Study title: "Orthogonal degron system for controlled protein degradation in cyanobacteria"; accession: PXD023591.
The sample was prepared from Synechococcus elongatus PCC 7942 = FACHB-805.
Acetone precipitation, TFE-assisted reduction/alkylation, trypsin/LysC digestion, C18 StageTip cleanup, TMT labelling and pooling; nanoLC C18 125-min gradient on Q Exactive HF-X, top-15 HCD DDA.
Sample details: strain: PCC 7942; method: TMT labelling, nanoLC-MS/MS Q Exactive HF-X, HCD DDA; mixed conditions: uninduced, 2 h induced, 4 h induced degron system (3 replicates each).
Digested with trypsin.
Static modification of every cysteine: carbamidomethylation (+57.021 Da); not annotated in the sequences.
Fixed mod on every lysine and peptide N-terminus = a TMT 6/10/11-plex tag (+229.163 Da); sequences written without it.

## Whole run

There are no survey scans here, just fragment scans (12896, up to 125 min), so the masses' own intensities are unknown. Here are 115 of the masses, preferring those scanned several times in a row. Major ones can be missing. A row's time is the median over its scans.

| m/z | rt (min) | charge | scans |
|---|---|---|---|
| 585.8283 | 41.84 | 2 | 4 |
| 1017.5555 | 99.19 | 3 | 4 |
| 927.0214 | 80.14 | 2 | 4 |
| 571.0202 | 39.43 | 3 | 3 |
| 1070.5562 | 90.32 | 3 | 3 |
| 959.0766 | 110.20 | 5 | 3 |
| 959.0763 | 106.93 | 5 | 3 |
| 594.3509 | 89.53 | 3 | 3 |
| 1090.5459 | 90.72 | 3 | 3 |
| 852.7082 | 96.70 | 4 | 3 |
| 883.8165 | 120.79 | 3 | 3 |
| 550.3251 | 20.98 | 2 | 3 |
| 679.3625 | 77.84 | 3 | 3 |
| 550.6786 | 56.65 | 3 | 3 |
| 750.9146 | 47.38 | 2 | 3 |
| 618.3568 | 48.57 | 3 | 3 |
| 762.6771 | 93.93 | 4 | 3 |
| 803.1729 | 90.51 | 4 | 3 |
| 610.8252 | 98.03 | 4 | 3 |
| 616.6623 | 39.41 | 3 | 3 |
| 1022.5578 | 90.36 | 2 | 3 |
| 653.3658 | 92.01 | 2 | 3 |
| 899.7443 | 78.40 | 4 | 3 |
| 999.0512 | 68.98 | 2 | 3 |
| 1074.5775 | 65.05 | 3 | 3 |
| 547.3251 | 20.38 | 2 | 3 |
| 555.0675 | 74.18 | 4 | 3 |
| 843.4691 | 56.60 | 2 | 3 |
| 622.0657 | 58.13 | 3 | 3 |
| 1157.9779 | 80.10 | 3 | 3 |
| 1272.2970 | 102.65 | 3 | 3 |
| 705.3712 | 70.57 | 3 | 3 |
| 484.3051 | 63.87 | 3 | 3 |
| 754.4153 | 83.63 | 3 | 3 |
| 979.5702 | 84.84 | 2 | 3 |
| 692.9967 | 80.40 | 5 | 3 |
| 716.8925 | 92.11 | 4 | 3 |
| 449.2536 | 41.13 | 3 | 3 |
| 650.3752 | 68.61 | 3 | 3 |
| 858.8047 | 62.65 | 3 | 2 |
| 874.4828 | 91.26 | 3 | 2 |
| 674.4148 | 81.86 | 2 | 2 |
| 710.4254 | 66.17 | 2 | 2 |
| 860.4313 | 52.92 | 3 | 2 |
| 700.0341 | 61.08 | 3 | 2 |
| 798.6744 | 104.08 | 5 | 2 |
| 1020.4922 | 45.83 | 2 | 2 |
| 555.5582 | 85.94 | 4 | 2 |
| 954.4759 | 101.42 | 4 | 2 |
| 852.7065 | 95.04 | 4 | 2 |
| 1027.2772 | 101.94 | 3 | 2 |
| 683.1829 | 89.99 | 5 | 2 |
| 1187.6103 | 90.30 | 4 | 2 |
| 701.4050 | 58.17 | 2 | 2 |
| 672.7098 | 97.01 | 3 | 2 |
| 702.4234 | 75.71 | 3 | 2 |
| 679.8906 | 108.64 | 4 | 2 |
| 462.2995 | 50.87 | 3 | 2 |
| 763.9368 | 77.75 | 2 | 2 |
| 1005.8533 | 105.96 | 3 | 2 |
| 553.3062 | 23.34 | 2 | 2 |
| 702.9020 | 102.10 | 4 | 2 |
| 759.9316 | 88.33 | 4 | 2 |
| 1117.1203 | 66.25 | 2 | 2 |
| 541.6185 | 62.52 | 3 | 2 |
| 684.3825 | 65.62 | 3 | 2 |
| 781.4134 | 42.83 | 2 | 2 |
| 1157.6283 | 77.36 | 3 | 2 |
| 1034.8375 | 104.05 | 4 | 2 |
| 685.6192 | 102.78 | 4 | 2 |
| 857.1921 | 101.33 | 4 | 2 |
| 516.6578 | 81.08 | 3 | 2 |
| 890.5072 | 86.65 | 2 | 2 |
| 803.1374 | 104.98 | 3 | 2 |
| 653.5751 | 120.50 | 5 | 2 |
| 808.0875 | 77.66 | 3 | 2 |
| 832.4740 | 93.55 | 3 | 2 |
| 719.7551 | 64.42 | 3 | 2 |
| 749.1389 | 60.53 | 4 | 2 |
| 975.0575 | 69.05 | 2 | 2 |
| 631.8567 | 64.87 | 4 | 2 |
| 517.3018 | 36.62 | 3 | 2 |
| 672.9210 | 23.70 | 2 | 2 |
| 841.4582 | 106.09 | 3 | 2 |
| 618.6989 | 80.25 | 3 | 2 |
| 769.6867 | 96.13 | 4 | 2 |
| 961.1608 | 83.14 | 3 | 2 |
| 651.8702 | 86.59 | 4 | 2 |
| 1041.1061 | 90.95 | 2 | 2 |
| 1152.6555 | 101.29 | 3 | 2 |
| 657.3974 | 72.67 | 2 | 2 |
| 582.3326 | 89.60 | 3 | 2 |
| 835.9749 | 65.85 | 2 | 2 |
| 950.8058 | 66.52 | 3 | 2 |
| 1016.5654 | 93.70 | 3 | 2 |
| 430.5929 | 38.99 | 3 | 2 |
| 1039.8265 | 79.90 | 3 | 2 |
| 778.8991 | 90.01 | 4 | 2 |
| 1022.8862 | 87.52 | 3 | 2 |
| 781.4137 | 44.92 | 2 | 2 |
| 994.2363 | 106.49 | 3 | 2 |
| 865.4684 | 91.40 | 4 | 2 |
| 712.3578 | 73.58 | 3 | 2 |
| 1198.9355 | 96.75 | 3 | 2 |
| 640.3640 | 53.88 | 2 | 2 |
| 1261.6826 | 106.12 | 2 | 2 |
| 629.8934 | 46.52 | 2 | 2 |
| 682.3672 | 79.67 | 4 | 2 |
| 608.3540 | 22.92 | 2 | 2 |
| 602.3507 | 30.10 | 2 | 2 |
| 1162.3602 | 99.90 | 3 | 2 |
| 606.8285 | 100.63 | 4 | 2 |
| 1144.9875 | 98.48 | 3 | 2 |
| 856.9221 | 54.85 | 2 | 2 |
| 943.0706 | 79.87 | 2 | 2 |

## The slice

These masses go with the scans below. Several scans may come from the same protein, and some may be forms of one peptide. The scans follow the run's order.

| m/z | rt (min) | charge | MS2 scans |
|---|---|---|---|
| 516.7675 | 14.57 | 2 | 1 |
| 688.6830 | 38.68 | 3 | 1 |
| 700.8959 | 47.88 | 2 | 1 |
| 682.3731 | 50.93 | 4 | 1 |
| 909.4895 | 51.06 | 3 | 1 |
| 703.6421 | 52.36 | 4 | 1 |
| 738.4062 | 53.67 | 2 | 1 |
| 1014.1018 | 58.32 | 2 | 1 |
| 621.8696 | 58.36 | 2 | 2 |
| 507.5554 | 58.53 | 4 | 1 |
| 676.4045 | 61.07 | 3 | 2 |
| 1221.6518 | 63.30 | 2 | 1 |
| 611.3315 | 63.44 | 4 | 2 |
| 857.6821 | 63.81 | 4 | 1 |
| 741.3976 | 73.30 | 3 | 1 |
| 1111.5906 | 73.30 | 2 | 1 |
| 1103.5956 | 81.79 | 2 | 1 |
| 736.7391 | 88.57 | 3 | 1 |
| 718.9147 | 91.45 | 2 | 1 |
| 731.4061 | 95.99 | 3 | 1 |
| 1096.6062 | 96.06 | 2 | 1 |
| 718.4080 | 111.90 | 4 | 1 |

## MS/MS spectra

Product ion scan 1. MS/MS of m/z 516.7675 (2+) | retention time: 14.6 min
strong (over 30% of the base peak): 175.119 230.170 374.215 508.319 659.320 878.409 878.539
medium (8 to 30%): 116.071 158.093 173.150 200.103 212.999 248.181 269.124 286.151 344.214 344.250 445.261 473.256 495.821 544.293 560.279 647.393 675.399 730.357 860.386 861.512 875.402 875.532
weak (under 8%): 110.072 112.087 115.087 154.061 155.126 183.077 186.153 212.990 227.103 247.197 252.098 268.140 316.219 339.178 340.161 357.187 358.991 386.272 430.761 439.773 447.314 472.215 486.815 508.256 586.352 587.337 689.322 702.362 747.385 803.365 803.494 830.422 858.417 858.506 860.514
Ion assignments:
| m/z | ion |
|---|---|
| 112.087 | imm(R-17) |
| 158.093 | y1-17 |
| 175.119 | y1 |
| 200.103 | int AQ |
| 230.170 | intact tag |
| 286.151 | y2-17 |
| 316.219 | a1 |
| 344.214 | b1 |
| 357.187 | y3-17 |
| 374.215 | y3 |
| 445.261 | a2 |
| 472.215 | y4-17 |
| 473.256 | b2 |
| 508.256 | prec-17(2+) |
| 544.293 | b3 |
| 560.279 | y5 |
| 659.320 | b4 |
| 689.322 | y6 |
| 702.362 | a5 |
| 730.357 | b5 |
| 830.422 | a6 |
| 858.417 | b6 |
First choice: NEADAQR
Certainty: very high

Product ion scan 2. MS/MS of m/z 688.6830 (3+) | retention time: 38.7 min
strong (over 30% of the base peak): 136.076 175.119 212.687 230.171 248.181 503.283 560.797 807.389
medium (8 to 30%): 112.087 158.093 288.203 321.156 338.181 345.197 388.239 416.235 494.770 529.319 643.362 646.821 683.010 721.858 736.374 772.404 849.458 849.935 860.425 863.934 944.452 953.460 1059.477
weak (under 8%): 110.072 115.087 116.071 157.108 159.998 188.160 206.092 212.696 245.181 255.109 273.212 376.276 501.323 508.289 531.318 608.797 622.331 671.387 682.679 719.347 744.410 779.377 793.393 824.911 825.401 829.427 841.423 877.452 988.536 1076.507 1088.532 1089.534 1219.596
Ion assignments:
| m/z | ion |
|---|---|
| 112.087 | imm(R-17) |
| 136.076 | imm(Y) |
| 157.108 | y1-18 |
| 158.093 | y1-17 |
| 175.119 | y1 |
| 230.171 | intact tag |
| 321.156 | y2-17 |
| 338.181 | y2 |
| 345.197 | b1 |
| 388.239 | a2 |
| 416.235 | b2 |
| 494.770 | y8-17(2+) |
| 501.323 | a3 |
| 503.283 | y8(2+) |
| 508.289 | y4 |
| 529.319 | b3 |
| 560.797 | y9(2+) |
| 622.331 | y5 |
| 643.362 | b4 |
| 646.821 | y11(2+) |
| 682.679 | prec-18(3+) |
| 683.010 | prec-17(3+) |
| 719.347 | y6-17 |
| 721.858 | b11(2+) |
| 736.374 | y6 |
| 744.410 | a5 |
| 772.404 | b5 |
| 807.389 | b13(2+) |
| 824.911 | y14(2+) |
| 829.427 | b6 |
| 849.458 | y7 |
| 860.425 | y15(2+) |
| 863.934 | b14(2+) |
| 944.452 | b7 |
| 988.536 | y8-17 |
| 1059.477 | b8 |
First choice: DALNEGDDRINNGIYR
Certainty: very high

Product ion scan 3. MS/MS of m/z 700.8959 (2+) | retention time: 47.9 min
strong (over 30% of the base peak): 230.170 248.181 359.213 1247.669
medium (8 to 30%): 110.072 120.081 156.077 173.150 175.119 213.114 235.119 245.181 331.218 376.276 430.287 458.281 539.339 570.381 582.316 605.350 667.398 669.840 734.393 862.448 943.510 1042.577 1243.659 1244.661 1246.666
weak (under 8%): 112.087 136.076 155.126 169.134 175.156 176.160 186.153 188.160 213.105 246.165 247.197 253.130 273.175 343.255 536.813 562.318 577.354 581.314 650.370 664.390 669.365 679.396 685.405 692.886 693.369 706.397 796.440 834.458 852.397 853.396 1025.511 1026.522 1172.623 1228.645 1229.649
Ion assignments:
| m/z | ion |
|---|---|
| 120.081 | imm(F) |
| 136.076 | imm(Y) |
| 230.170 | intact tag |
| 331.218 | a1 |
| 359.213 | b1 |
| 376.276 | y1 |
| 430.287 | a2 |
| 458.281 | b2 |
| 539.339 | y2 |
| 577.354 | a3 |
| 605.350 | b3 |
| 650.370 | y3-17 |
| 667.398 | y3 |
| 706.397 | a4 |
| 734.393 | b4 |
| 796.440 | y4 |
| 834.458 | a5 |
| 862.448 | b5 |
| 943.510 | y5 |
| 1025.511 | b6 |
| 1026.522 | b6+i |
| 1042.577 | y6 |
First choice: EVFEQYK
Certainty: very high

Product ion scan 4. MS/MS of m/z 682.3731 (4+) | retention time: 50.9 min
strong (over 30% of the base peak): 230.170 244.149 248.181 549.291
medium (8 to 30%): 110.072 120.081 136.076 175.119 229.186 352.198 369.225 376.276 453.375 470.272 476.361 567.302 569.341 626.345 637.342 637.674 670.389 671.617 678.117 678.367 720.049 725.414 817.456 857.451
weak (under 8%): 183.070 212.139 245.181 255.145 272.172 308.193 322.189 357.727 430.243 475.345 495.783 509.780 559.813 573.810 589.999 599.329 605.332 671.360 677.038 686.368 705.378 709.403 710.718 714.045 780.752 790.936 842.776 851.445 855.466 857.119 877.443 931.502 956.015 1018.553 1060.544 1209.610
Ion assignments:
| m/z | ion |
|---|---|
| 120.081 | imm(F) |
| 136.076 | imm(Y) |
| 175.119 | y1 |
| 230.170 | intact tag |
| 255.145 | y2-17 |
| 272.172 | y2 |
| 322.189 | b3(2+) |
| 352.198 | y3-17 |
| 369.225 | y3 |
| 470.272 | y4 |
| 509.780 | b6(2+) |
| 569.341 | y5 |
| 573.810 | b7(2+) |
| 599.329 | b10(3+) |
| 626.345 | b3-17 |
| 637.342 | b11(3+) |
| 670.389 | y6 |
| 678.117 | prec-17(4+) |
| 678.367 | prec-17(4+)+i |
| 686.368 | b12(3+) |
| 709.403 | y10(2+) |
| 720.049 | b13(3+) |
| 725.414 | b4-17 |
| 790.936 | y11(2+) |
| 817.456 | y7 |
| 931.502 | y8 |
| 1018.553 | b6 |
| 1060.544 | y9 |
First choice: QREVFEQYKENFTVTPPR
Certainty: very high

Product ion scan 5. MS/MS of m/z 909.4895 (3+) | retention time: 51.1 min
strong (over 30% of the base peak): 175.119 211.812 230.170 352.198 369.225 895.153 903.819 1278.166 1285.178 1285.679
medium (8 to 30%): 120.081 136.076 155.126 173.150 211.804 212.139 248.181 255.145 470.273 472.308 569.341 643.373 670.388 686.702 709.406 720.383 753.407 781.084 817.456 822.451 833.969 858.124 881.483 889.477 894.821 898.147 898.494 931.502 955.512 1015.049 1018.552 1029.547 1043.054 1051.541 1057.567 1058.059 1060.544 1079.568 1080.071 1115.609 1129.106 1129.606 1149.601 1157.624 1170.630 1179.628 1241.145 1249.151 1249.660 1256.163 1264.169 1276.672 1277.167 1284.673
The same neutral mass as scan 4, in a different charge state and at about the same time. Shared peaks include scan 4's y3, y4, y5, y6, y7, y8, y9 and y10(2+).
Ion assignments:
| m/z | ion |
|---|---|
| 120.081 | imm(F) |
| 136.076 | imm(Y) |
| 175.119 | y1 |
| 230.170 | intact tag |
| 255.145 | y2-17 |
| 352.198 | y3-17 |
| 369.225 | y3 |
| 470.273 | y4 |
| 569.341 | y5 |
| 643.373 | b3 |
| 670.388 | y6 |
| 709.406 | y10(2+) |
| 817.456 | y7 |
| 833.969 | b9(2+) |
| 898.494 | b10(2+) |
| 903.819 | prec-17(3+) |
| 931.502 | y8 |
| 955.512 | b11(2+) |
| 1018.552 | b6 |
| 1060.544 | y9 |
| 1079.568 | b13(2+) |
| 1080.071 | b13(2+)+i |
| 1129.106 | b14(2+) |
| 1129.606 | b14(2+)+i |
| 1170.630 | b15-18(2+) |
| 1179.628 | b15(2+) |
| 1276.672 | b17(2+) |
| 1277.167 | b17(2+)+i |
First choice: QREVFEQYKENFTVTPPR
Certainty: very high

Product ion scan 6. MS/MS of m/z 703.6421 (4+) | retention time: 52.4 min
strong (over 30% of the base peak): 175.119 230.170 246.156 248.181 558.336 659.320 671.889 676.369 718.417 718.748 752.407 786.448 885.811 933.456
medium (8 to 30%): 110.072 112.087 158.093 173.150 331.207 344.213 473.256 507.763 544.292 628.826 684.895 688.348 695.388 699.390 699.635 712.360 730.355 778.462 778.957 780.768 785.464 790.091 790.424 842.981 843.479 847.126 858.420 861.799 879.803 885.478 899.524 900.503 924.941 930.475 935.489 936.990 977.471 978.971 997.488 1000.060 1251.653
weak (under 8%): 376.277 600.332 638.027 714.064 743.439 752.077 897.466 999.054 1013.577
Compared with scan 1, this peptide measures about 1779.02 Da heavier. The peaks in common include that scan's b1, b2, b3, b4, b5, b6 and y1.
Ion assignments:
| m/z | ion |
|---|---|
| 112.087 | imm(R-17) |
| 158.093 | y1-17 |
| 175.119 | y1 |
| 230.170 | intact tag |
| 331.207 | y3 |
| 344.213 | b1 |
| 473.256 | b2 |
| 507.763 | b7(2+) |
| 544.292 | b3 |
| 558.336 | y5 |
| 600.332 | b13(3+) |
| 628.826 | b9(2+) |
| 638.027 | b14(3+) |
| 659.320 | b4 |
| 676.369 | b15(3+) |
| 699.390 | prec-17(4+) |
| 699.635 | prec-17(4+)+i |
| 714.064 | b16(3+) |
| 718.417 | y18(3+) |
| 718.748 | y18(3+)+i |
| 730.355 | b5 |
| 752.077 | b17(3+) |
| 778.462 | y13(2+) |
| 778.957 | y13(2+)+i |
| 785.464 | y7 |
| 790.091 | b18(3+) |
| 842.981 | y14(2+) |
| 843.479 | y14(2+)+i |
| 858.420 | b6 |
| 899.524 | y15(2+) |
| 997.488 | b7-17 |
| 1013.577 | y9 |
First choice: NEADAQRIEAGGKLDLNNIGVR
Certainty: very high

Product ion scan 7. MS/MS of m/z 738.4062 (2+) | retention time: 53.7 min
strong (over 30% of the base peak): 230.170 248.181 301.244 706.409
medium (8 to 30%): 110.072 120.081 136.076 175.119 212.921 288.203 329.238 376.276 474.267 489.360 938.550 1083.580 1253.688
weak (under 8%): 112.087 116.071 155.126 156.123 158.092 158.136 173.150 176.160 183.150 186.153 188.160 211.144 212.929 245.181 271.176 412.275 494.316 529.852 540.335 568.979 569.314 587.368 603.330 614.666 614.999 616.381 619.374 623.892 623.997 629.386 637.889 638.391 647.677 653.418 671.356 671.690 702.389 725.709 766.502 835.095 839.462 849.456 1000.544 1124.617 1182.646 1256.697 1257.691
Ion assignments:
| m/z | ion |
|---|---|
| 112.087 | imm(R-17) |
| 158.092 | y1-17 |
| 175.119 | y1 |
| 230.170 | intact tag |
| 271.176 | y2-17 |
| 288.203 | y2 |
| 301.244 | a1 |
| 329.238 | b1 |
| 412.275 | b2-64 |
| 474.267 | y4 |
| 540.335 | b4-64 |
| 653.418 | b5-64 |
| 706.409 | prec-64(2+) |
| 766.502 | b6-64 |
| 938.550 | b8-64 |
| 1000.544 | y10 |
| 1083.580 | y11-64 |
| 1124.617 | b10-64 |
First choice: VM(ox)GALLGDGEIR
Certainty: high

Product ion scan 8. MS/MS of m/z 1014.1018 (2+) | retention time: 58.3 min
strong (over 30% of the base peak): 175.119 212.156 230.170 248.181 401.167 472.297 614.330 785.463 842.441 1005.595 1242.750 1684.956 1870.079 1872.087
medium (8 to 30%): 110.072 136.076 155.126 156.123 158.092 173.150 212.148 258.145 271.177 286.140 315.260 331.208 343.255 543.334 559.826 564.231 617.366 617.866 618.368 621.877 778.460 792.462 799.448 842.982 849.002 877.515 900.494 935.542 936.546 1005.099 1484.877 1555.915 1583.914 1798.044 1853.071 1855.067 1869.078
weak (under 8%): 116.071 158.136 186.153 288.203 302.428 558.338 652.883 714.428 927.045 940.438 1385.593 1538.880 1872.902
Relative to scan 6, the neutral mass is about 784.35 Da lighter. The peaks in common include that scan's y1, y3, y5, y7, y13(2+) and y14(2+).
Ion assignments:
| m/z | ion |
|---|---|
| 158.092 | y1-17 |
| 175.119 | y1 |
| 230.170 | intact tag |
| 315.260 | a1 |
| 331.208 | y3 |
| 343.255 | b1 |
| 472.297 | b2 |
| 543.334 | b3 |
| 558.338 | y5 |
| 621.877 | b8(2+) |
| 714.428 | y11(2+) |
| 778.460 | y13(2+) |
| 785.463 | y7 |
| 792.462 | b11(2+) |
| 842.982 | y14(2+) |
| 849.002 | b12(2+) |
| 877.515 | b13(2+) |
| 900.494 | y8 |
| 927.045 | b14(2+) |
| 1005.099 | prec-18(2+) |
| 1005.595 | prec-17(2+) |
| 1242.750 | b8 |
| 1484.877 | y12 |
| 1538.880 | y13-17 |
| 1555.915 | y13 |
| 1583.914 | b11 |
| 1684.956 | y14 |
First choice: IEAGGKLDLNNIGVR
Certainty: very high

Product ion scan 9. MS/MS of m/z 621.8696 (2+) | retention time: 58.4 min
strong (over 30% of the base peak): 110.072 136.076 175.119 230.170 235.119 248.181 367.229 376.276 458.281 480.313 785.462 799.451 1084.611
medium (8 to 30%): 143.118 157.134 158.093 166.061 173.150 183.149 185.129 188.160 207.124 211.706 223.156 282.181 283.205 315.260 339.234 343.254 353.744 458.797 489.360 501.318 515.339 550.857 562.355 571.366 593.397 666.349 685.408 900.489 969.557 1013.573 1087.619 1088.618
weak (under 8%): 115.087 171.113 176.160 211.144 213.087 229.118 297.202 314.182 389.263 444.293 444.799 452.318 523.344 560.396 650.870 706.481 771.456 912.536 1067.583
Relative to scan 8, this peptide measures about 784.46 Da lighter. Shared peaks include that scan's b1, y1, y7 and y8. Shifted by that mass: scan 8's b8 to 458.281 (b2 here), b11 to 799.451 (b5 here).
Ion assignments:
| m/z | ion |
|---|---|
| 158.093 | y1-17 |
| 175.119 | y1 |
| 230.170 | intact tag |
| 314.182 | y3-17 |
| 315.260 | a1 |
| 343.254 | b1 |
| 444.293 | y4 |
| 458.281 | b2 |
| 571.366 | b3 |
| 685.408 | b4 |
| 771.456 | a5 |
| 785.462 | y7 |
| 799.451 | b5 |
| 900.489 | y8 |
| 912.536 | b6 |
| 969.557 | b7 |
First choice: LDLNNIGVR
Certainty: very high

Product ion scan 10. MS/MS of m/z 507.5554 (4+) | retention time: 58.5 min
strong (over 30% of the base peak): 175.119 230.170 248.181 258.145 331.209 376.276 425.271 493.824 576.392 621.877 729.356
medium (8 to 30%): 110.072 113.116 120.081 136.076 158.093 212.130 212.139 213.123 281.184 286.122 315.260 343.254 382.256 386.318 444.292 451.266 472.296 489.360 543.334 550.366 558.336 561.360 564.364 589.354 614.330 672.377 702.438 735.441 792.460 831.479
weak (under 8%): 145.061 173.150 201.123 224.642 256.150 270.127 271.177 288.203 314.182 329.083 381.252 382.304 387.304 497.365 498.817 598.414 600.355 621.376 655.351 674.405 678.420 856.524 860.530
The same neutral mass as scan 8, in a different charge state and at about the same time. Shared peaks include that scan's b1, b2, b3, b8(2+), b11(2+), y1, y3 and y5.
Ion assignments:
| m/z | ion |
|---|---|
| 158.093 | y1-17 |
| 175.119 | y1 |
| 230.170 | intact tag |
| 314.182 | y3-17 |
| 315.260 | a1 |
| 331.209 | y3 |
| 343.254 | b1 |
| 444.292 | y4 |
| 472.296 | b2 |
| 498.817 | b6-18(2+) |
| 543.334 | b3 |
| 558.336 | y5 |
| 564.364 | b7(2+) |
| 600.355 | b4 |
| 621.877 | b8(2+) |
| 655.351 | y6-17 |
| 672.377 | y6 |
| 678.420 | b9(2+) |
| 735.441 | b10(2+) |
| 792.460 | b11(2+) |
First choice: IEAGGKLDLNNIGVR
Certainty: very high

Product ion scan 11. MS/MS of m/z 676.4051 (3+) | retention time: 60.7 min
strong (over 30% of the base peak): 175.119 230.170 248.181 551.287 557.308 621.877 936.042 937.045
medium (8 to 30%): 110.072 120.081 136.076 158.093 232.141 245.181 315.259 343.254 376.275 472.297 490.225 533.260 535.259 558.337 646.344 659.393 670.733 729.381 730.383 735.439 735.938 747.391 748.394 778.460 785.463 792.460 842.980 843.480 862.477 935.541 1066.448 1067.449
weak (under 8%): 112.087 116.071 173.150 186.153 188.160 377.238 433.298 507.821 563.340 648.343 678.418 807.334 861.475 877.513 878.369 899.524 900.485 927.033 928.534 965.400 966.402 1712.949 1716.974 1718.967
Same neutral mass as scan 10, in a different charge state, but 2 min later. Shared peaks include scan 10's b1, b2, b8(2+), b9(2+), b10(2+), b11(2+), y1 and y5.
Ion assignments:
| m/z | ion |
|---|---|
| 112.087 | imm(R-17) |
| 158.093 | y1-17 |
| 175.119 | y1 |
| 230.170 | intact tag |
| 315.259 | a1 |
| 343.254 | b1 |
| 472.297 | b2 |
| 507.821 | b6(2+) |
| 558.337 | y5 |
| 621.877 | b8(2+) |
| 670.733 | prec-17(3+) |
| 678.418 | b9(2+) |
| 735.439 | b10(2+) |
| 735.938 | b10(2+)+i |
| 778.460 | y13(2+) |
| 785.463 | y7 |
| 792.460 | b11(2+) |
| 842.980 | y14(2+) |
| 843.480 | y14(2+)+i |
| 877.513 | b13(2+) |
| 900.485 | y8 |
First choice: IEAGGKLDLNNIGVR
Certainty: very high
Likely co-fragmented peptide: GMDITIVTSANSDEEGR (3+, m/z 675.33): y2 232.141, y4 490.225, b3 533.260, b4 646.344, b5 747.391

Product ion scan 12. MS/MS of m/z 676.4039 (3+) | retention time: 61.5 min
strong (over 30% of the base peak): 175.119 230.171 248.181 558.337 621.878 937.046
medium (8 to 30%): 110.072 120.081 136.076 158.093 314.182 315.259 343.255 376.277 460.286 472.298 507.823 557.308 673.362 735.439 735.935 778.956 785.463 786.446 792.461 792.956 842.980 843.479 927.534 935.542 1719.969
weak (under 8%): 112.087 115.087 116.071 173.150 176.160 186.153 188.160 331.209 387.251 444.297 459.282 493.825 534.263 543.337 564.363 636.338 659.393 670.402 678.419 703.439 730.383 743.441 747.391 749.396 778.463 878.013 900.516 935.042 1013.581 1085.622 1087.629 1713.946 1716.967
Same neutral mass as scan 8, in a different charge state, but 3 min later. Recurring here: scan 8's b8(2+), b11(2+), y1, y3, y5, y7, y13(2+) and y14(2+).
Ion assignments:
| m/z | ion |
|---|---|
| 112.087 | imm(R-17) |
| 158.093 | y1-17 |
| 175.119 | y1 |
| 230.171 | intact tag |
| 314.182 | y3-17 |
| 315.259 | a1 |
| 331.209 | y3 |
| 343.255 | b1 |
| 444.297 | y4 |
| 472.298 | b2 |
| 507.823 | b6(2+) |
| 543.337 | b3 |
| 558.337 | y5 |
| 564.363 | b7(2+) |
| 621.878 | b8(2+) |
| 670.402 | prec-18(3+) |
| 678.419 | b9(2+) |
| 735.439 | b10(2+) |
| 778.463 | y13(2+) |
| 785.463 | y7 |
| 792.461 | b11(2+) |
| 842.980 | y14(2+) |
| 1013.581 | y9 |
First choice: IEAGGKLDLNNIGVR
Certainty: very high

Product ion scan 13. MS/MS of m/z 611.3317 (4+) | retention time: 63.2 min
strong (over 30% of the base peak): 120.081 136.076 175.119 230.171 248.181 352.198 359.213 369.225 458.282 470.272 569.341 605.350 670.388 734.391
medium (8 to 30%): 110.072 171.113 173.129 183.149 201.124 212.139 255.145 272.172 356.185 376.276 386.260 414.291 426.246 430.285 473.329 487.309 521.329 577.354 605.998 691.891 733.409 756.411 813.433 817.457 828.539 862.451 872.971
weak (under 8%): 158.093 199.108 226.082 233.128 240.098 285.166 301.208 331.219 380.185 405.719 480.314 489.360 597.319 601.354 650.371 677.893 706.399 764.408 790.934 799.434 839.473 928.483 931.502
Relative to scan 5, the neutral mass is about 284.15 Da lighter. Recurring here: that scan's y1, y3, y4, y5, y6, y7 and y8. Moved by the same mass, divided by the ion's charge: that scan's b6 to 734.391 (b4 here), b9(2+) to 691.891 (b7(2+) here), b10(2+) to 756.411 (b8(2+) here), b11(2+) to 813.433 (b9(2+) here).
Ion assignments:
| m/z | ion |
|---|---|
| 120.081 | imm(F) |
| 136.076 | imm(Y) |
| 158.093 | y1-17 |
| 171.113 | int TP-28 |
| 173.129 | int TV-28 |
| 175.119 | y1 |
| 199.108 | int TP |
| 201.124 | int TV |
| 230.171 | intact tag |
| 255.145 | y2-17 |
| 272.172 | y2 |
| 331.219 | a1 |
| 352.198 | y3-17 |
| 359.213 | b1 |
| 369.225 | y3 |
| 430.285 | a2 |
| 458.282 | b2 |
| 470.272 | y4 |
| 487.309 | int KE |
| 521.329 | int YK |
| 569.341 | y5 |
| 577.354 | a3 |
| 601.354 | int KEN |
| 605.350 | b3 |
| 650.371 | int YKE |
| 670.388 | y6 |
| 691.891 | b7(2+) |
| 706.399 | a4 |
| 734.391 | b4 |
| 756.411 | b8(2+) |
| 790.934 | y11(2+) |
| 813.433 | b9(2+) |
| 817.457 | y7 |
| 862.451 | b5 |
| 928.483 | b11-18(2+) |
| 931.502 | y8 |
First choice: EVFEQYKENFTVTPPR
Certainty: very high

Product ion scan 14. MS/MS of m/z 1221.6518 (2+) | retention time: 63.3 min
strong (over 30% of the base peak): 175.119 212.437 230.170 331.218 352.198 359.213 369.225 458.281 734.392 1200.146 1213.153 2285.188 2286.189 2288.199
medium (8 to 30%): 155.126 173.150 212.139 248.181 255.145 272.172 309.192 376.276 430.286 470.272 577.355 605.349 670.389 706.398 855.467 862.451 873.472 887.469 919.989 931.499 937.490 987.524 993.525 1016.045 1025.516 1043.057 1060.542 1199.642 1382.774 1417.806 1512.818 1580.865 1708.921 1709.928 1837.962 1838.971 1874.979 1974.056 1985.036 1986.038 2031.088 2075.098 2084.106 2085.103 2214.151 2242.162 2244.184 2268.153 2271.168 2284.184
The same neutral mass as scan 13, in a different charge state and at about the same time. The peaks in common include that scan's b4, b5, y1, y2, y3, y4, y6 and y8.
Ion assignments:
| m/z | ion |
|---|---|
| 175.119 | y1 |
| 230.170 | intact tag |
| 255.145 | y2-17 |
| 272.172 | y2 |
| 331.218 | a1 |
| 352.198 | y3-17 |
| 359.213 | b1 |
| 369.225 | y3 |
| 430.286 | a2 |
| 458.281 | b2 |
| 470.272 | y4 |
| 577.355 | a3 |
| 605.349 | b3 |
| 670.389 | y6 |
| 706.398 | a4 |
| 734.392 | b4 |
| 862.451 | b5 |
| 931.499 | y8 |
| 937.490 | b11(2+) |
| 1025.516 | b6 |
| 1060.542 | y9 |
| 1213.153 | prec-17(2+) |
| 1382.774 | b7 |
| 1417.806 | y10 |
| 1580.865 | y11 |
| 1708.921 | y12 |
| 1709.928 | y12+i |
| 1837.962 | y13 |
| 1838.971 | y13+i |
| 1985.036 | y14 |
| 1986.038 | y14+i |
| 2084.106 | y15 |
| 2085.103 | y15+i |
First choice: EVFEQYKENFTVTPPR
Certainty: very high

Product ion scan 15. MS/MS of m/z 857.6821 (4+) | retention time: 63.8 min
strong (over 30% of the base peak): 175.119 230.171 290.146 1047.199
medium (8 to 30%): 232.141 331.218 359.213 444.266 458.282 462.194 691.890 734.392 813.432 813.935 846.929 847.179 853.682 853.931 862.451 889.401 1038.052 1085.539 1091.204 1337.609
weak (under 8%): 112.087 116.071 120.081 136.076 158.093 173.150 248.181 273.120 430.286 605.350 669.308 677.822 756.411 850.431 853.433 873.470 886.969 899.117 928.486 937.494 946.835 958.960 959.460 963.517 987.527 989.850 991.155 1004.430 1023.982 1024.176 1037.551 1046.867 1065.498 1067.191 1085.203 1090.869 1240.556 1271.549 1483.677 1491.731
Against scan 13, the neutral mass is about 985.40 Da heavier. Recurring here: scan 13's b2, b3, b4, b5, b7(2+), b8(2+), b9(2+) and y1.
Ion assignments:
| m/z | ion |
|---|---|
| 112.087 | imm(R-17) |
| 120.081 | imm(F) |
| 136.076 | imm(Y) |
| 158.093 | y1-17 |
| 175.119 | y1 |
| 230.171 | intact tag |
| 273.120 | y2-17 |
| 290.146 | y2 |
| 331.218 | a1 |
| 359.213 | b1 |
| 430.286 | a2 |
| 458.282 | b2 |
| 462.194 | y4 |
| 605.350 | b3 |
| 669.308 | y12-17(2+) |
| 677.822 | y12(2+) |
| 691.890 | b7(2+) |
| 734.392 | b4 |
| 756.411 | b8(2+) |
| 813.432 | b9(2+) |
| 813.935 | b9(2+)+i |
| 853.433 | prec-17(4+) |
| 853.682 | prec-17(4+)+i |
| 853.931 | prec-17(4+)+2i |
| 862.451 | b5 |
| 886.969 | b10(2+) |
| 889.401 | y8 |
| 928.486 | b11-18(2+) |
| 937.494 | b11(2+) |
| 958.960 | y17(2+) |
| 959.460 | y17(2+)+i |
| 1004.430 | y9 |
| 1037.551 | b13(2+) |
| 1038.052 | b13(2+)+i |
| 1046.867 | b23(3+) |
| 1085.203 | b24(3+) |
| 1085.539 | b24(3+)+i |
| 1240.556 | y11-17 |
| 1337.609 | y12-17 |
First choice: EVFEQYKENFTVTPPRDALNEGDDR
Certainty: very high

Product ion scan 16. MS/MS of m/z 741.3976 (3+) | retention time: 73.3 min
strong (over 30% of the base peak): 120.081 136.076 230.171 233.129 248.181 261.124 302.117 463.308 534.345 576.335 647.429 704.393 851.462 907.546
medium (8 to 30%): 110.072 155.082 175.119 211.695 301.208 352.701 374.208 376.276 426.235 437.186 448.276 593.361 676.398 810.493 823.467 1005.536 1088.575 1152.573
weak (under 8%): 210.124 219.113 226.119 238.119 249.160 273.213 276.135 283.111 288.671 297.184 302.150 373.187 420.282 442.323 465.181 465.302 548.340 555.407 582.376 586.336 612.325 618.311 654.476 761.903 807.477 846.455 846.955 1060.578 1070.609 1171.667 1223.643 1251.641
Ion assignments:
| m/z | ion |
|---|---|
| 120.081 | imm(F) |
| 136.076 | imm(Y) |
| 155.082 | int PG |
| 230.171 | intact tag |
| 233.129 | int YP-28 |
| 261.124 | int YP |
| 273.213 | a1 |
| 276.135 | int FQ |
| 301.208 | b1 |
| 302.117 | int PGM(ox) |
| 302.150 | int FPG |
| 373.187 | int QFP |
| 374.208 | int PYL |
| 376.276 | y1 |
| 420.282 | a2 |
| 448.276 | b2 |
| 463.308 | y2 |
| 465.181 | int PGM(ox)Y |
| 534.345 | y3 |
| 548.340 | a3 |
| 576.335 | b3 |
| 647.429 | y4 |
| 676.398 | a4 |
| 704.393 | b4 |
| 810.493 | y5 |
| 823.467 | a5 |
| 851.462 | b5 |
| 907.546 | y6 |
| 1005.536 | b7 |
| 1070.609 | y7 |
| 1088.575 | b8-64 |
| 1152.573 | b8 |
| 1251.641 | b9-64 |
First choice: AFQQFPGM(ox)YPYLASK
Certainty: very high

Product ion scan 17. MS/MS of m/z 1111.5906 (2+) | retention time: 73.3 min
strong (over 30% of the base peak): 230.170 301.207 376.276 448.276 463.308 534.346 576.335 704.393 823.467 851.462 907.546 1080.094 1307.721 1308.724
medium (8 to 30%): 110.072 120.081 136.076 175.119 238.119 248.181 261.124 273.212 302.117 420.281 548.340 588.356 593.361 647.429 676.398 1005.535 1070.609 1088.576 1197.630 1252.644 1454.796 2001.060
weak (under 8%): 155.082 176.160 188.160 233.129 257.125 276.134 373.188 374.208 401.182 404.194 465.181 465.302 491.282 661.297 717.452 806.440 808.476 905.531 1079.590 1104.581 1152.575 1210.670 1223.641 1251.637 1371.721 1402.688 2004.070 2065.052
The same neutral mass as scan 16, in a different charge state and at about the same time. The peaks in common include scan 16's b7, b8, y1, y2, y3, y4, y6 and y7.
Ion assignments:
| m/z | ion |
|---|---|
| 120.081 | imm(F) |
| 136.076 | imm(Y) |
| 155.082 | int PG |
| 230.170 | intact tag |
| 233.129 | int YP-28 |
| 257.125 | int QQ |
| 261.124 | int YP |
| 273.212 | a1 |
| 276.134 | int FQ |
| 301.207 | b1 |
| 302.117 | int PGM(ox) |
| 373.188 | int QFP |
| 374.208 | int PYL |
| 376.276 | y1 |
| 404.194 | int FQQ |
| 420.281 | a2 |
| 448.276 | b2 |
| 463.308 | y2 |
| 465.181 | int PGM(ox)Y |
| 534.346 | y3 |
| 548.340 | a3 |
| 576.335 | b3 |
| 647.429 | y4 |
| 676.398 | a4 |
| 704.393 | b4 |
| 823.467 | a5 |
| 851.462 | b5 |
| 907.546 | y6 |
| 1005.535 | b7 |
| 1070.609 | y7 |
| 1079.590 | prec-64(2+) |
| 1088.576 | b8-64 |
| 1152.575 | b8 |
| 1210.670 | y9-64 |
| 1251.637 | b9-64 |
| 1307.721 | y10-64 |
| 1308.724 | y10-64+i |
| 1371.721 | y10 |
| 1454.796 | y11-64 |
First choice: AFQQFPGM(ox)YPYLASK
Certainty: very high

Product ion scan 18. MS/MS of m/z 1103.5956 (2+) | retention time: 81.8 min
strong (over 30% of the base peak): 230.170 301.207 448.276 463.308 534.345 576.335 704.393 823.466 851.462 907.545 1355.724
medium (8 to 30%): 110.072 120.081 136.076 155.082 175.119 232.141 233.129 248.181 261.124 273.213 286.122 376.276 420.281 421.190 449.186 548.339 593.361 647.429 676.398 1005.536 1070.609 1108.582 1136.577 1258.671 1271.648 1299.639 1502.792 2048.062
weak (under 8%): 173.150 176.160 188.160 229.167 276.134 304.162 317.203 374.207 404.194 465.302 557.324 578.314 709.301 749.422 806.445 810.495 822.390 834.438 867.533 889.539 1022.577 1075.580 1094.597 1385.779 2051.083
Relative to scan 17, this peptide measures about 15.99 Da lighter. Shared peaks include that scan's b5, b7, y1, y2, y3, y4, y6 and y7. Shifted by that mass: scan 17's b8 to 1136.577, y10 to 1355.724.
Ion assignments:
| m/z | ion |
|---|---|
| 120.081 | imm(F) |
| 136.076 | imm(Y) |
| 155.082 | int PG |
| 230.170 | intact tag |
| 233.129 | int YP-28 |
| 261.124 | int YP |
| 273.213 | a1 |
| 276.134 | int FQ |
| 286.122 | int PGM |
| 301.207 | b1 |
| 374.207 | int PYL |
| 376.276 | y1 |
| 404.194 | int FQQ |
| 420.281 | a2 |
| 448.276 | b2 |
| 449.186 | int PGMY |
| 463.308 | y2 |
| 534.345 | y3 |
| 548.339 | a3 |
| 576.335 | b3 |
| 647.429 | y4 |
| 676.398 | a4 |
| 704.393 | b4 |
| 709.301 | int PGMYPY |
| 810.495 | y5 |
| 823.466 | a5 |
| 834.438 | b5-17 |
| 851.462 | b5 |
| 889.539 | y6-18 |
| 907.545 | y6 |
| 1005.536 | b7 |
| 1070.609 | y7 |
| 1094.597 | prec-18(2+) |
| 1108.582 | a8 |
| 1136.577 | b8 |
| 1258.671 | y9 |
| 1271.648 | a9 |
| 1299.639 | b9 |
| 1355.724 | y10 |
| 1502.792 | y11 |
First choice: AFQQFPGMYPYLASK
Certainty: very high

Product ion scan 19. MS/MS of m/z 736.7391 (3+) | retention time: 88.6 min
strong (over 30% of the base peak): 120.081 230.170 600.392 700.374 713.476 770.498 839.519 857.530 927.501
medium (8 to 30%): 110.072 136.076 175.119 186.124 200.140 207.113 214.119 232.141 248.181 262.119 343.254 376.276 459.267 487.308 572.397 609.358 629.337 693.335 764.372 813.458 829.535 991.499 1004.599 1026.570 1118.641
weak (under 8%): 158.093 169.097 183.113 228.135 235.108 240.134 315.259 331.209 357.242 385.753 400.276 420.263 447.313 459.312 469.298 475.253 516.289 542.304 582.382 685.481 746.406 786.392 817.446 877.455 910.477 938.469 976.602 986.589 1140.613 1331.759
Ion assignments:
| m/z | ion |
|---|---|
| 120.081 | imm(F) |
| 158.093 | y1-17 |
| 175.119 | y1 |
| 186.124 | int NV-28 |
| 200.140 | int NI-28 |
| 207.113 | int SF-28 |
| 214.119 | int NV |
| 228.135 | int NI |
| 230.170 | intact tag |
| 232.141 | y2 |
| 235.108 | int SF |
| 262.119 | int FN |
| 315.259 | a1 |
| 331.209 | y3 |
| 343.254 | b1 |
| 400.276 | b2 |
| 459.267 | y4 |
| 459.312 | a3 |
| 469.298 | b3-18 |
| 487.308 | b3 |
| 542.304 | y5-64 |
| 572.397 | a4 |
| 582.382 | b4-18 |
| 600.392 | b4 |
| 629.337 | y6-64 |
| 685.481 | a5 |
| 693.335 | y6 |
| 700.374 | y7-64 |
| 713.476 | b5 |
| 764.372 | y7 |
| 770.498 | b6 |
| 813.458 | y8-64 |
| 829.535 | a7 |
| 839.519 | b7-18 |
| 857.530 | b7 |
| 877.455 | y8 |
| 927.501 | y9-64 |
| 976.602 | a8 |
| 986.589 | b8-18 |
| 991.499 | y9 |
| 1004.599 | b8 |
| 1026.570 | y10-64 |
| 1118.641 | b9 |
| 1140.613 | y11-64 |
| 1331.759 | b11 |
First choice: IGSLLGSFNVNIASM(ox)QVGR
Certainty: very high

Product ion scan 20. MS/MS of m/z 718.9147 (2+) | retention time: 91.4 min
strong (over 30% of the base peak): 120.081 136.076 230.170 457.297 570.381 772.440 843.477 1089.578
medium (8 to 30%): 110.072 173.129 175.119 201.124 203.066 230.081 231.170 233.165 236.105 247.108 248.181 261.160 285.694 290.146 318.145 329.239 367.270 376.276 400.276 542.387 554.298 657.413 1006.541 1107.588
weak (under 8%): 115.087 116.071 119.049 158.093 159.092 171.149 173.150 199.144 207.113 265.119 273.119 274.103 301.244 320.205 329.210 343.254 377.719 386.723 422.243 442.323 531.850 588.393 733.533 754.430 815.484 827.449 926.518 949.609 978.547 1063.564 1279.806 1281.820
Ion assignments:
| m/z | ion |
|---|---|
| 136.076 | imm(Y) |
| 171.149 | int VV-28 |
| 173.129 | int IS-28 |
| 199.144 | int VV |
| 201.124 | int IS |
| 203.066 | int SD |
| 230.170 | intact tag |
| 231.170 | y2 |
| 247.108 | int YT-18 |
| 265.119 | int YT |
| 274.103 | int SDA |
| 301.244 | a1 |
| 329.239 | b1 |
| 400.276 | b2 |
| 457.297 | b3 |
| 542.387 | a4 |
| 570.381 | b4 |
| 657.413 | b5 |
| 754.430 | b6-18 |
| 772.440 | b6 |
| 815.484 | a7 |
| 843.477 | b7 |
| 978.547 | a8 |
| 1006.541 | b8 |
| 1089.578 | b9-18 |
| 1107.588 | b9 |
First choice: VAGISDAYTVVL
Certainty: very high

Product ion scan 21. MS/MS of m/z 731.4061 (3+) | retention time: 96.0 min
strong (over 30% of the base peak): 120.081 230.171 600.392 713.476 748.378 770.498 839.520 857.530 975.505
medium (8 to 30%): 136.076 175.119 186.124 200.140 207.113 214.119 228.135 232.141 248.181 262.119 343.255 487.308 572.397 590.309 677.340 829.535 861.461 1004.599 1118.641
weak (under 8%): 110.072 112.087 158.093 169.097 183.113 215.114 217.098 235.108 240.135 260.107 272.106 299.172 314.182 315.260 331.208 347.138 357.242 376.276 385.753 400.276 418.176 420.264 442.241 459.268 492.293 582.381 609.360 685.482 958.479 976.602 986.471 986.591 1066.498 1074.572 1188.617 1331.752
Compared with scan 19, this peptide measures about 16.00 Da lighter. Shared peaks include scan 19's b7, b8, b9, b11, y1, y2, y3 and y4. Moved by the same mass: that scan's y6 to 677.340, y7 to 748.378, y8 to 861.461, y9 to 975.505.
Ion assignments:
| m/z | ion |
|---|---|
| 112.087 | imm(R-17) |
| 120.081 | imm(F) |
| 158.093 | y1-17 |
| 175.119 | y1 |
| 186.124 | int NV-28 |
| 200.140 | int NI-28 |
| 207.113 | int SF-28 |
| 214.119 | int NV |
| 215.114 | y2-17 |
| 217.098 | int SF-18 |
| 228.135 | int NI |
| 230.171 | intact tag |
| 232.141 | y2 |
| 235.108 | int SF |
| 260.107 | int MQ |
| 262.119 | int FN |
| 299.172 | int NIA |
| 314.182 | y3-17 |
| 315.260 | a1 |
| 331.208 | y3 |
| 343.255 | b1 |
| 347.138 | int SMQ |
| 400.276 | b2 |
| 418.176 | int ASMQ |
| 442.241 | y4-17 |
| 459.268 | y4 |
| 487.308 | b3 |
| 572.397 | a4 |
| 582.381 | b4-18 |
| 590.309 | y5 |
| 600.392 | b4 |
| 677.340 | y6 |
| 685.482 | a5 |
| 713.476 | b5 |
| 748.378 | y7 |
| 770.498 | b6 |
| 829.535 | a7 |
| 839.520 | b7-18 |
| 857.530 | b7 |
| 861.461 | y8 |
| 958.479 | y9-17 |
| 975.505 | y9 |
| 976.602 | a8 |
| 986.591 | b8-18 |
| 1004.599 | b8 |
| 1074.572 | y10 |
| 1118.641 | b9 |
| 1188.617 | y11 |
| 1331.752 | b11 |
First choice: IGSLLGSFNVNIASMQVGR
Certainty: very high

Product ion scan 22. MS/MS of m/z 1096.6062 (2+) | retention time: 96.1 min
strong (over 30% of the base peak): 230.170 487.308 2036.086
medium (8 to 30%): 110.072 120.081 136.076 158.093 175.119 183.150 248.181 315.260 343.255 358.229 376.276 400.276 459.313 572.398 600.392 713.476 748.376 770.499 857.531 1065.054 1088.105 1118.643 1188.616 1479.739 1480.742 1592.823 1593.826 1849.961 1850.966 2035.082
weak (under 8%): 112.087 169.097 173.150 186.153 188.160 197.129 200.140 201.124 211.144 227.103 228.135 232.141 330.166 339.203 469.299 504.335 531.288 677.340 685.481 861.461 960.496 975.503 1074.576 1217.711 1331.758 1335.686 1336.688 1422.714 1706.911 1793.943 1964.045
Same neutral mass as scan 21, in a different charge state and at about the same time. Shared peaks include scan 21's y1, y2, y6, y7, y8, y9, y10 and y11.
Ion assignments:
| m/z | ion |
|---|---|
| 112.087 | imm(R-17) |
| 120.081 | imm(F) |
| 158.093 | y1-17 |
| 175.119 | y1 |
| 200.140 | int NI-28 |
| 201.124 | int SL |
| 228.135 | int NI |
| 230.170 | intact tag |
| 232.141 | y2 |
| 315.260 | a1 |
| 343.255 | b1 |
| 400.276 | b2 |
| 459.313 | a3 |
| 469.299 | b3-18 |
| 487.308 | b3 |
| 572.398 | a4 |
| 600.392 | b4 |
| 677.340 | y6 |
| 685.481 | a5 |
| 713.476 | b5 |
| 748.376 | y7 |
| 770.499 | b6 |
| 857.531 | b7 |
| 861.461 | y8 |
| 975.503 | y9 |
| 1074.576 | y10 |
| 1118.643 | b9 |
| 1188.616 | y11 |
| 1217.711 | b10 |
| 1331.758 | b11 |
| 1335.686 | y12 |
| 1336.688 | y12+i |
| 1422.714 | y13 |
| 1479.739 | y14 |
| 1480.742 | y14+i |
| 1592.823 | y15 |
| 1593.826 | y15+i |
| 1849.961 | y18 |
| 1850.966 | y18+i |
First choice: IGSLLGSFNVNIASMQVGR
Certainty: very high

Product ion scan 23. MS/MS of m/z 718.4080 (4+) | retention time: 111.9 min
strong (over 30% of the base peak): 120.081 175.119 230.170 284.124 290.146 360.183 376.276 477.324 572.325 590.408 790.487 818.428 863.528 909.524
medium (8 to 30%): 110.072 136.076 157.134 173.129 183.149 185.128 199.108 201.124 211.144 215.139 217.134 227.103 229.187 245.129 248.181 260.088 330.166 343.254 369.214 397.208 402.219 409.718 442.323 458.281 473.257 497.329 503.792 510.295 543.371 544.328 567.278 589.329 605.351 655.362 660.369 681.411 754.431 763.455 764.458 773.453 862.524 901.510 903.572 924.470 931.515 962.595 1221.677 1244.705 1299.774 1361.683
Ion assignments:
| m/z | ion |
|---|---|
| 230.170 | intact tag |
| 284.124 | int PEG |
| 376.276 | y1 |
| 397.208 | int LPEG |
| 402.219 | b2 |
| 473.257 | b3 |
| 477.324 | y2 |
| 510.295 | int PEGIL |
| 544.328 | a4 |
| 572.325 | b4 |
| 590.408 | y3 |
| 655.362 | b5-64 |
| 754.431 | b6-64 |
| 790.487 | y5 |
| 818.428 | b6 |
| 903.572 | y6 |
| 931.515 | b7 |
| 1299.774 | y10 |
| 1361.683 | b11 |
First choice: GDAVM(ox)VLSLDDPLPEGILAEITK
Certainty: high

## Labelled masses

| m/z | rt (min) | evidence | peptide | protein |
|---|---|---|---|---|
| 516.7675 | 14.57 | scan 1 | NEADAQR | psbU |
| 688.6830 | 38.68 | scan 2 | DALNEGDDRINNGIYR | psbU |
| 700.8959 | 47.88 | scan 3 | EVFEQYK | psbU |
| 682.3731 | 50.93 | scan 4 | QREVFEQYKENFTVTPPR | psbU |
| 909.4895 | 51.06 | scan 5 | QREVFEQYKENFTVTPPR | psbU |
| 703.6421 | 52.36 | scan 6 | NEADAQRIEAGGKLDLNNIGVR | psbU |
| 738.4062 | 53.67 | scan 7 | VM(ox)GALLGDGEIR | D-3-phosphoglycerate dehydrogenase (Q31N38) |
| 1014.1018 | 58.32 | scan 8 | IEAGGKLDLNNIGVR | psbU |
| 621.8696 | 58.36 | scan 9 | LDLNNIGVR | psbU |
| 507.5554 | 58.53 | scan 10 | IEAGGKLDLNNIGVR | psbU |
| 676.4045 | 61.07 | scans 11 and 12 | IEAGGKLDLNNIGVR | psbU |
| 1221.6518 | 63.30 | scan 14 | EVFEQYKENFTVTPPR | psbU |
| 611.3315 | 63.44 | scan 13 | EVFEQYKENFTVTPPR | psbU |
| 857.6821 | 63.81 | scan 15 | EVFEQYKENFTVTPPRDALNEGDDR | psbU |
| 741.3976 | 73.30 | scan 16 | AFQQFPGM(ox)YPYLASK | psbU |
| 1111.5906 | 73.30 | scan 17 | AFQQFPGM(ox)YPYLASK | psbU |
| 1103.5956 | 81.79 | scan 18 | AFQQFPGMYPYLASK | psbU |
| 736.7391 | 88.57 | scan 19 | IGSLLGSFNVNIASM(ox)QVGR | D-3-phosphoglycerate dehydrogenase (Q31N38) |
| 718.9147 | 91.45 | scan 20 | VAGISDAYTVVL | D-3-phosphoglycerate dehydrogenase (Q31N38) |
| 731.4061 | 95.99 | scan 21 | IGSLLGSFNVNIASMQVGR | D-3-phosphoglycerate dehydrogenase (Q31N38) |
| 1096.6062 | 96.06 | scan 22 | IGSLLGSFNVNIASMQVGR | D-3-phosphoglycerate dehydrogenase (Q31N38) |
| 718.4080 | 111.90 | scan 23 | GDAVM(ox)VLSLDDPLPEGILAEITK | D-3-phosphoglycerate dehydrogenase (Q31N38) |

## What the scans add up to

- Scans 1, 2, 3, 4, 5, 6, 8, 9, 10, 11, 12, 13, 14, 15, 16, 17 and 18: 10 peptides of Photosystem II extrinsic protein U (psbU, Q31M07). These scans cover residues 45-81 and 103-136 of its 136 residues.
- Scans 7, 19, 20, 21, 22 and 23: 4 peptides of D-3-phosphoglycerate dehydrogenase (Synpcc7942_1501, Q31N38). These scans cover residues 446-457, 489-507 and 512-546 of its 546 residues.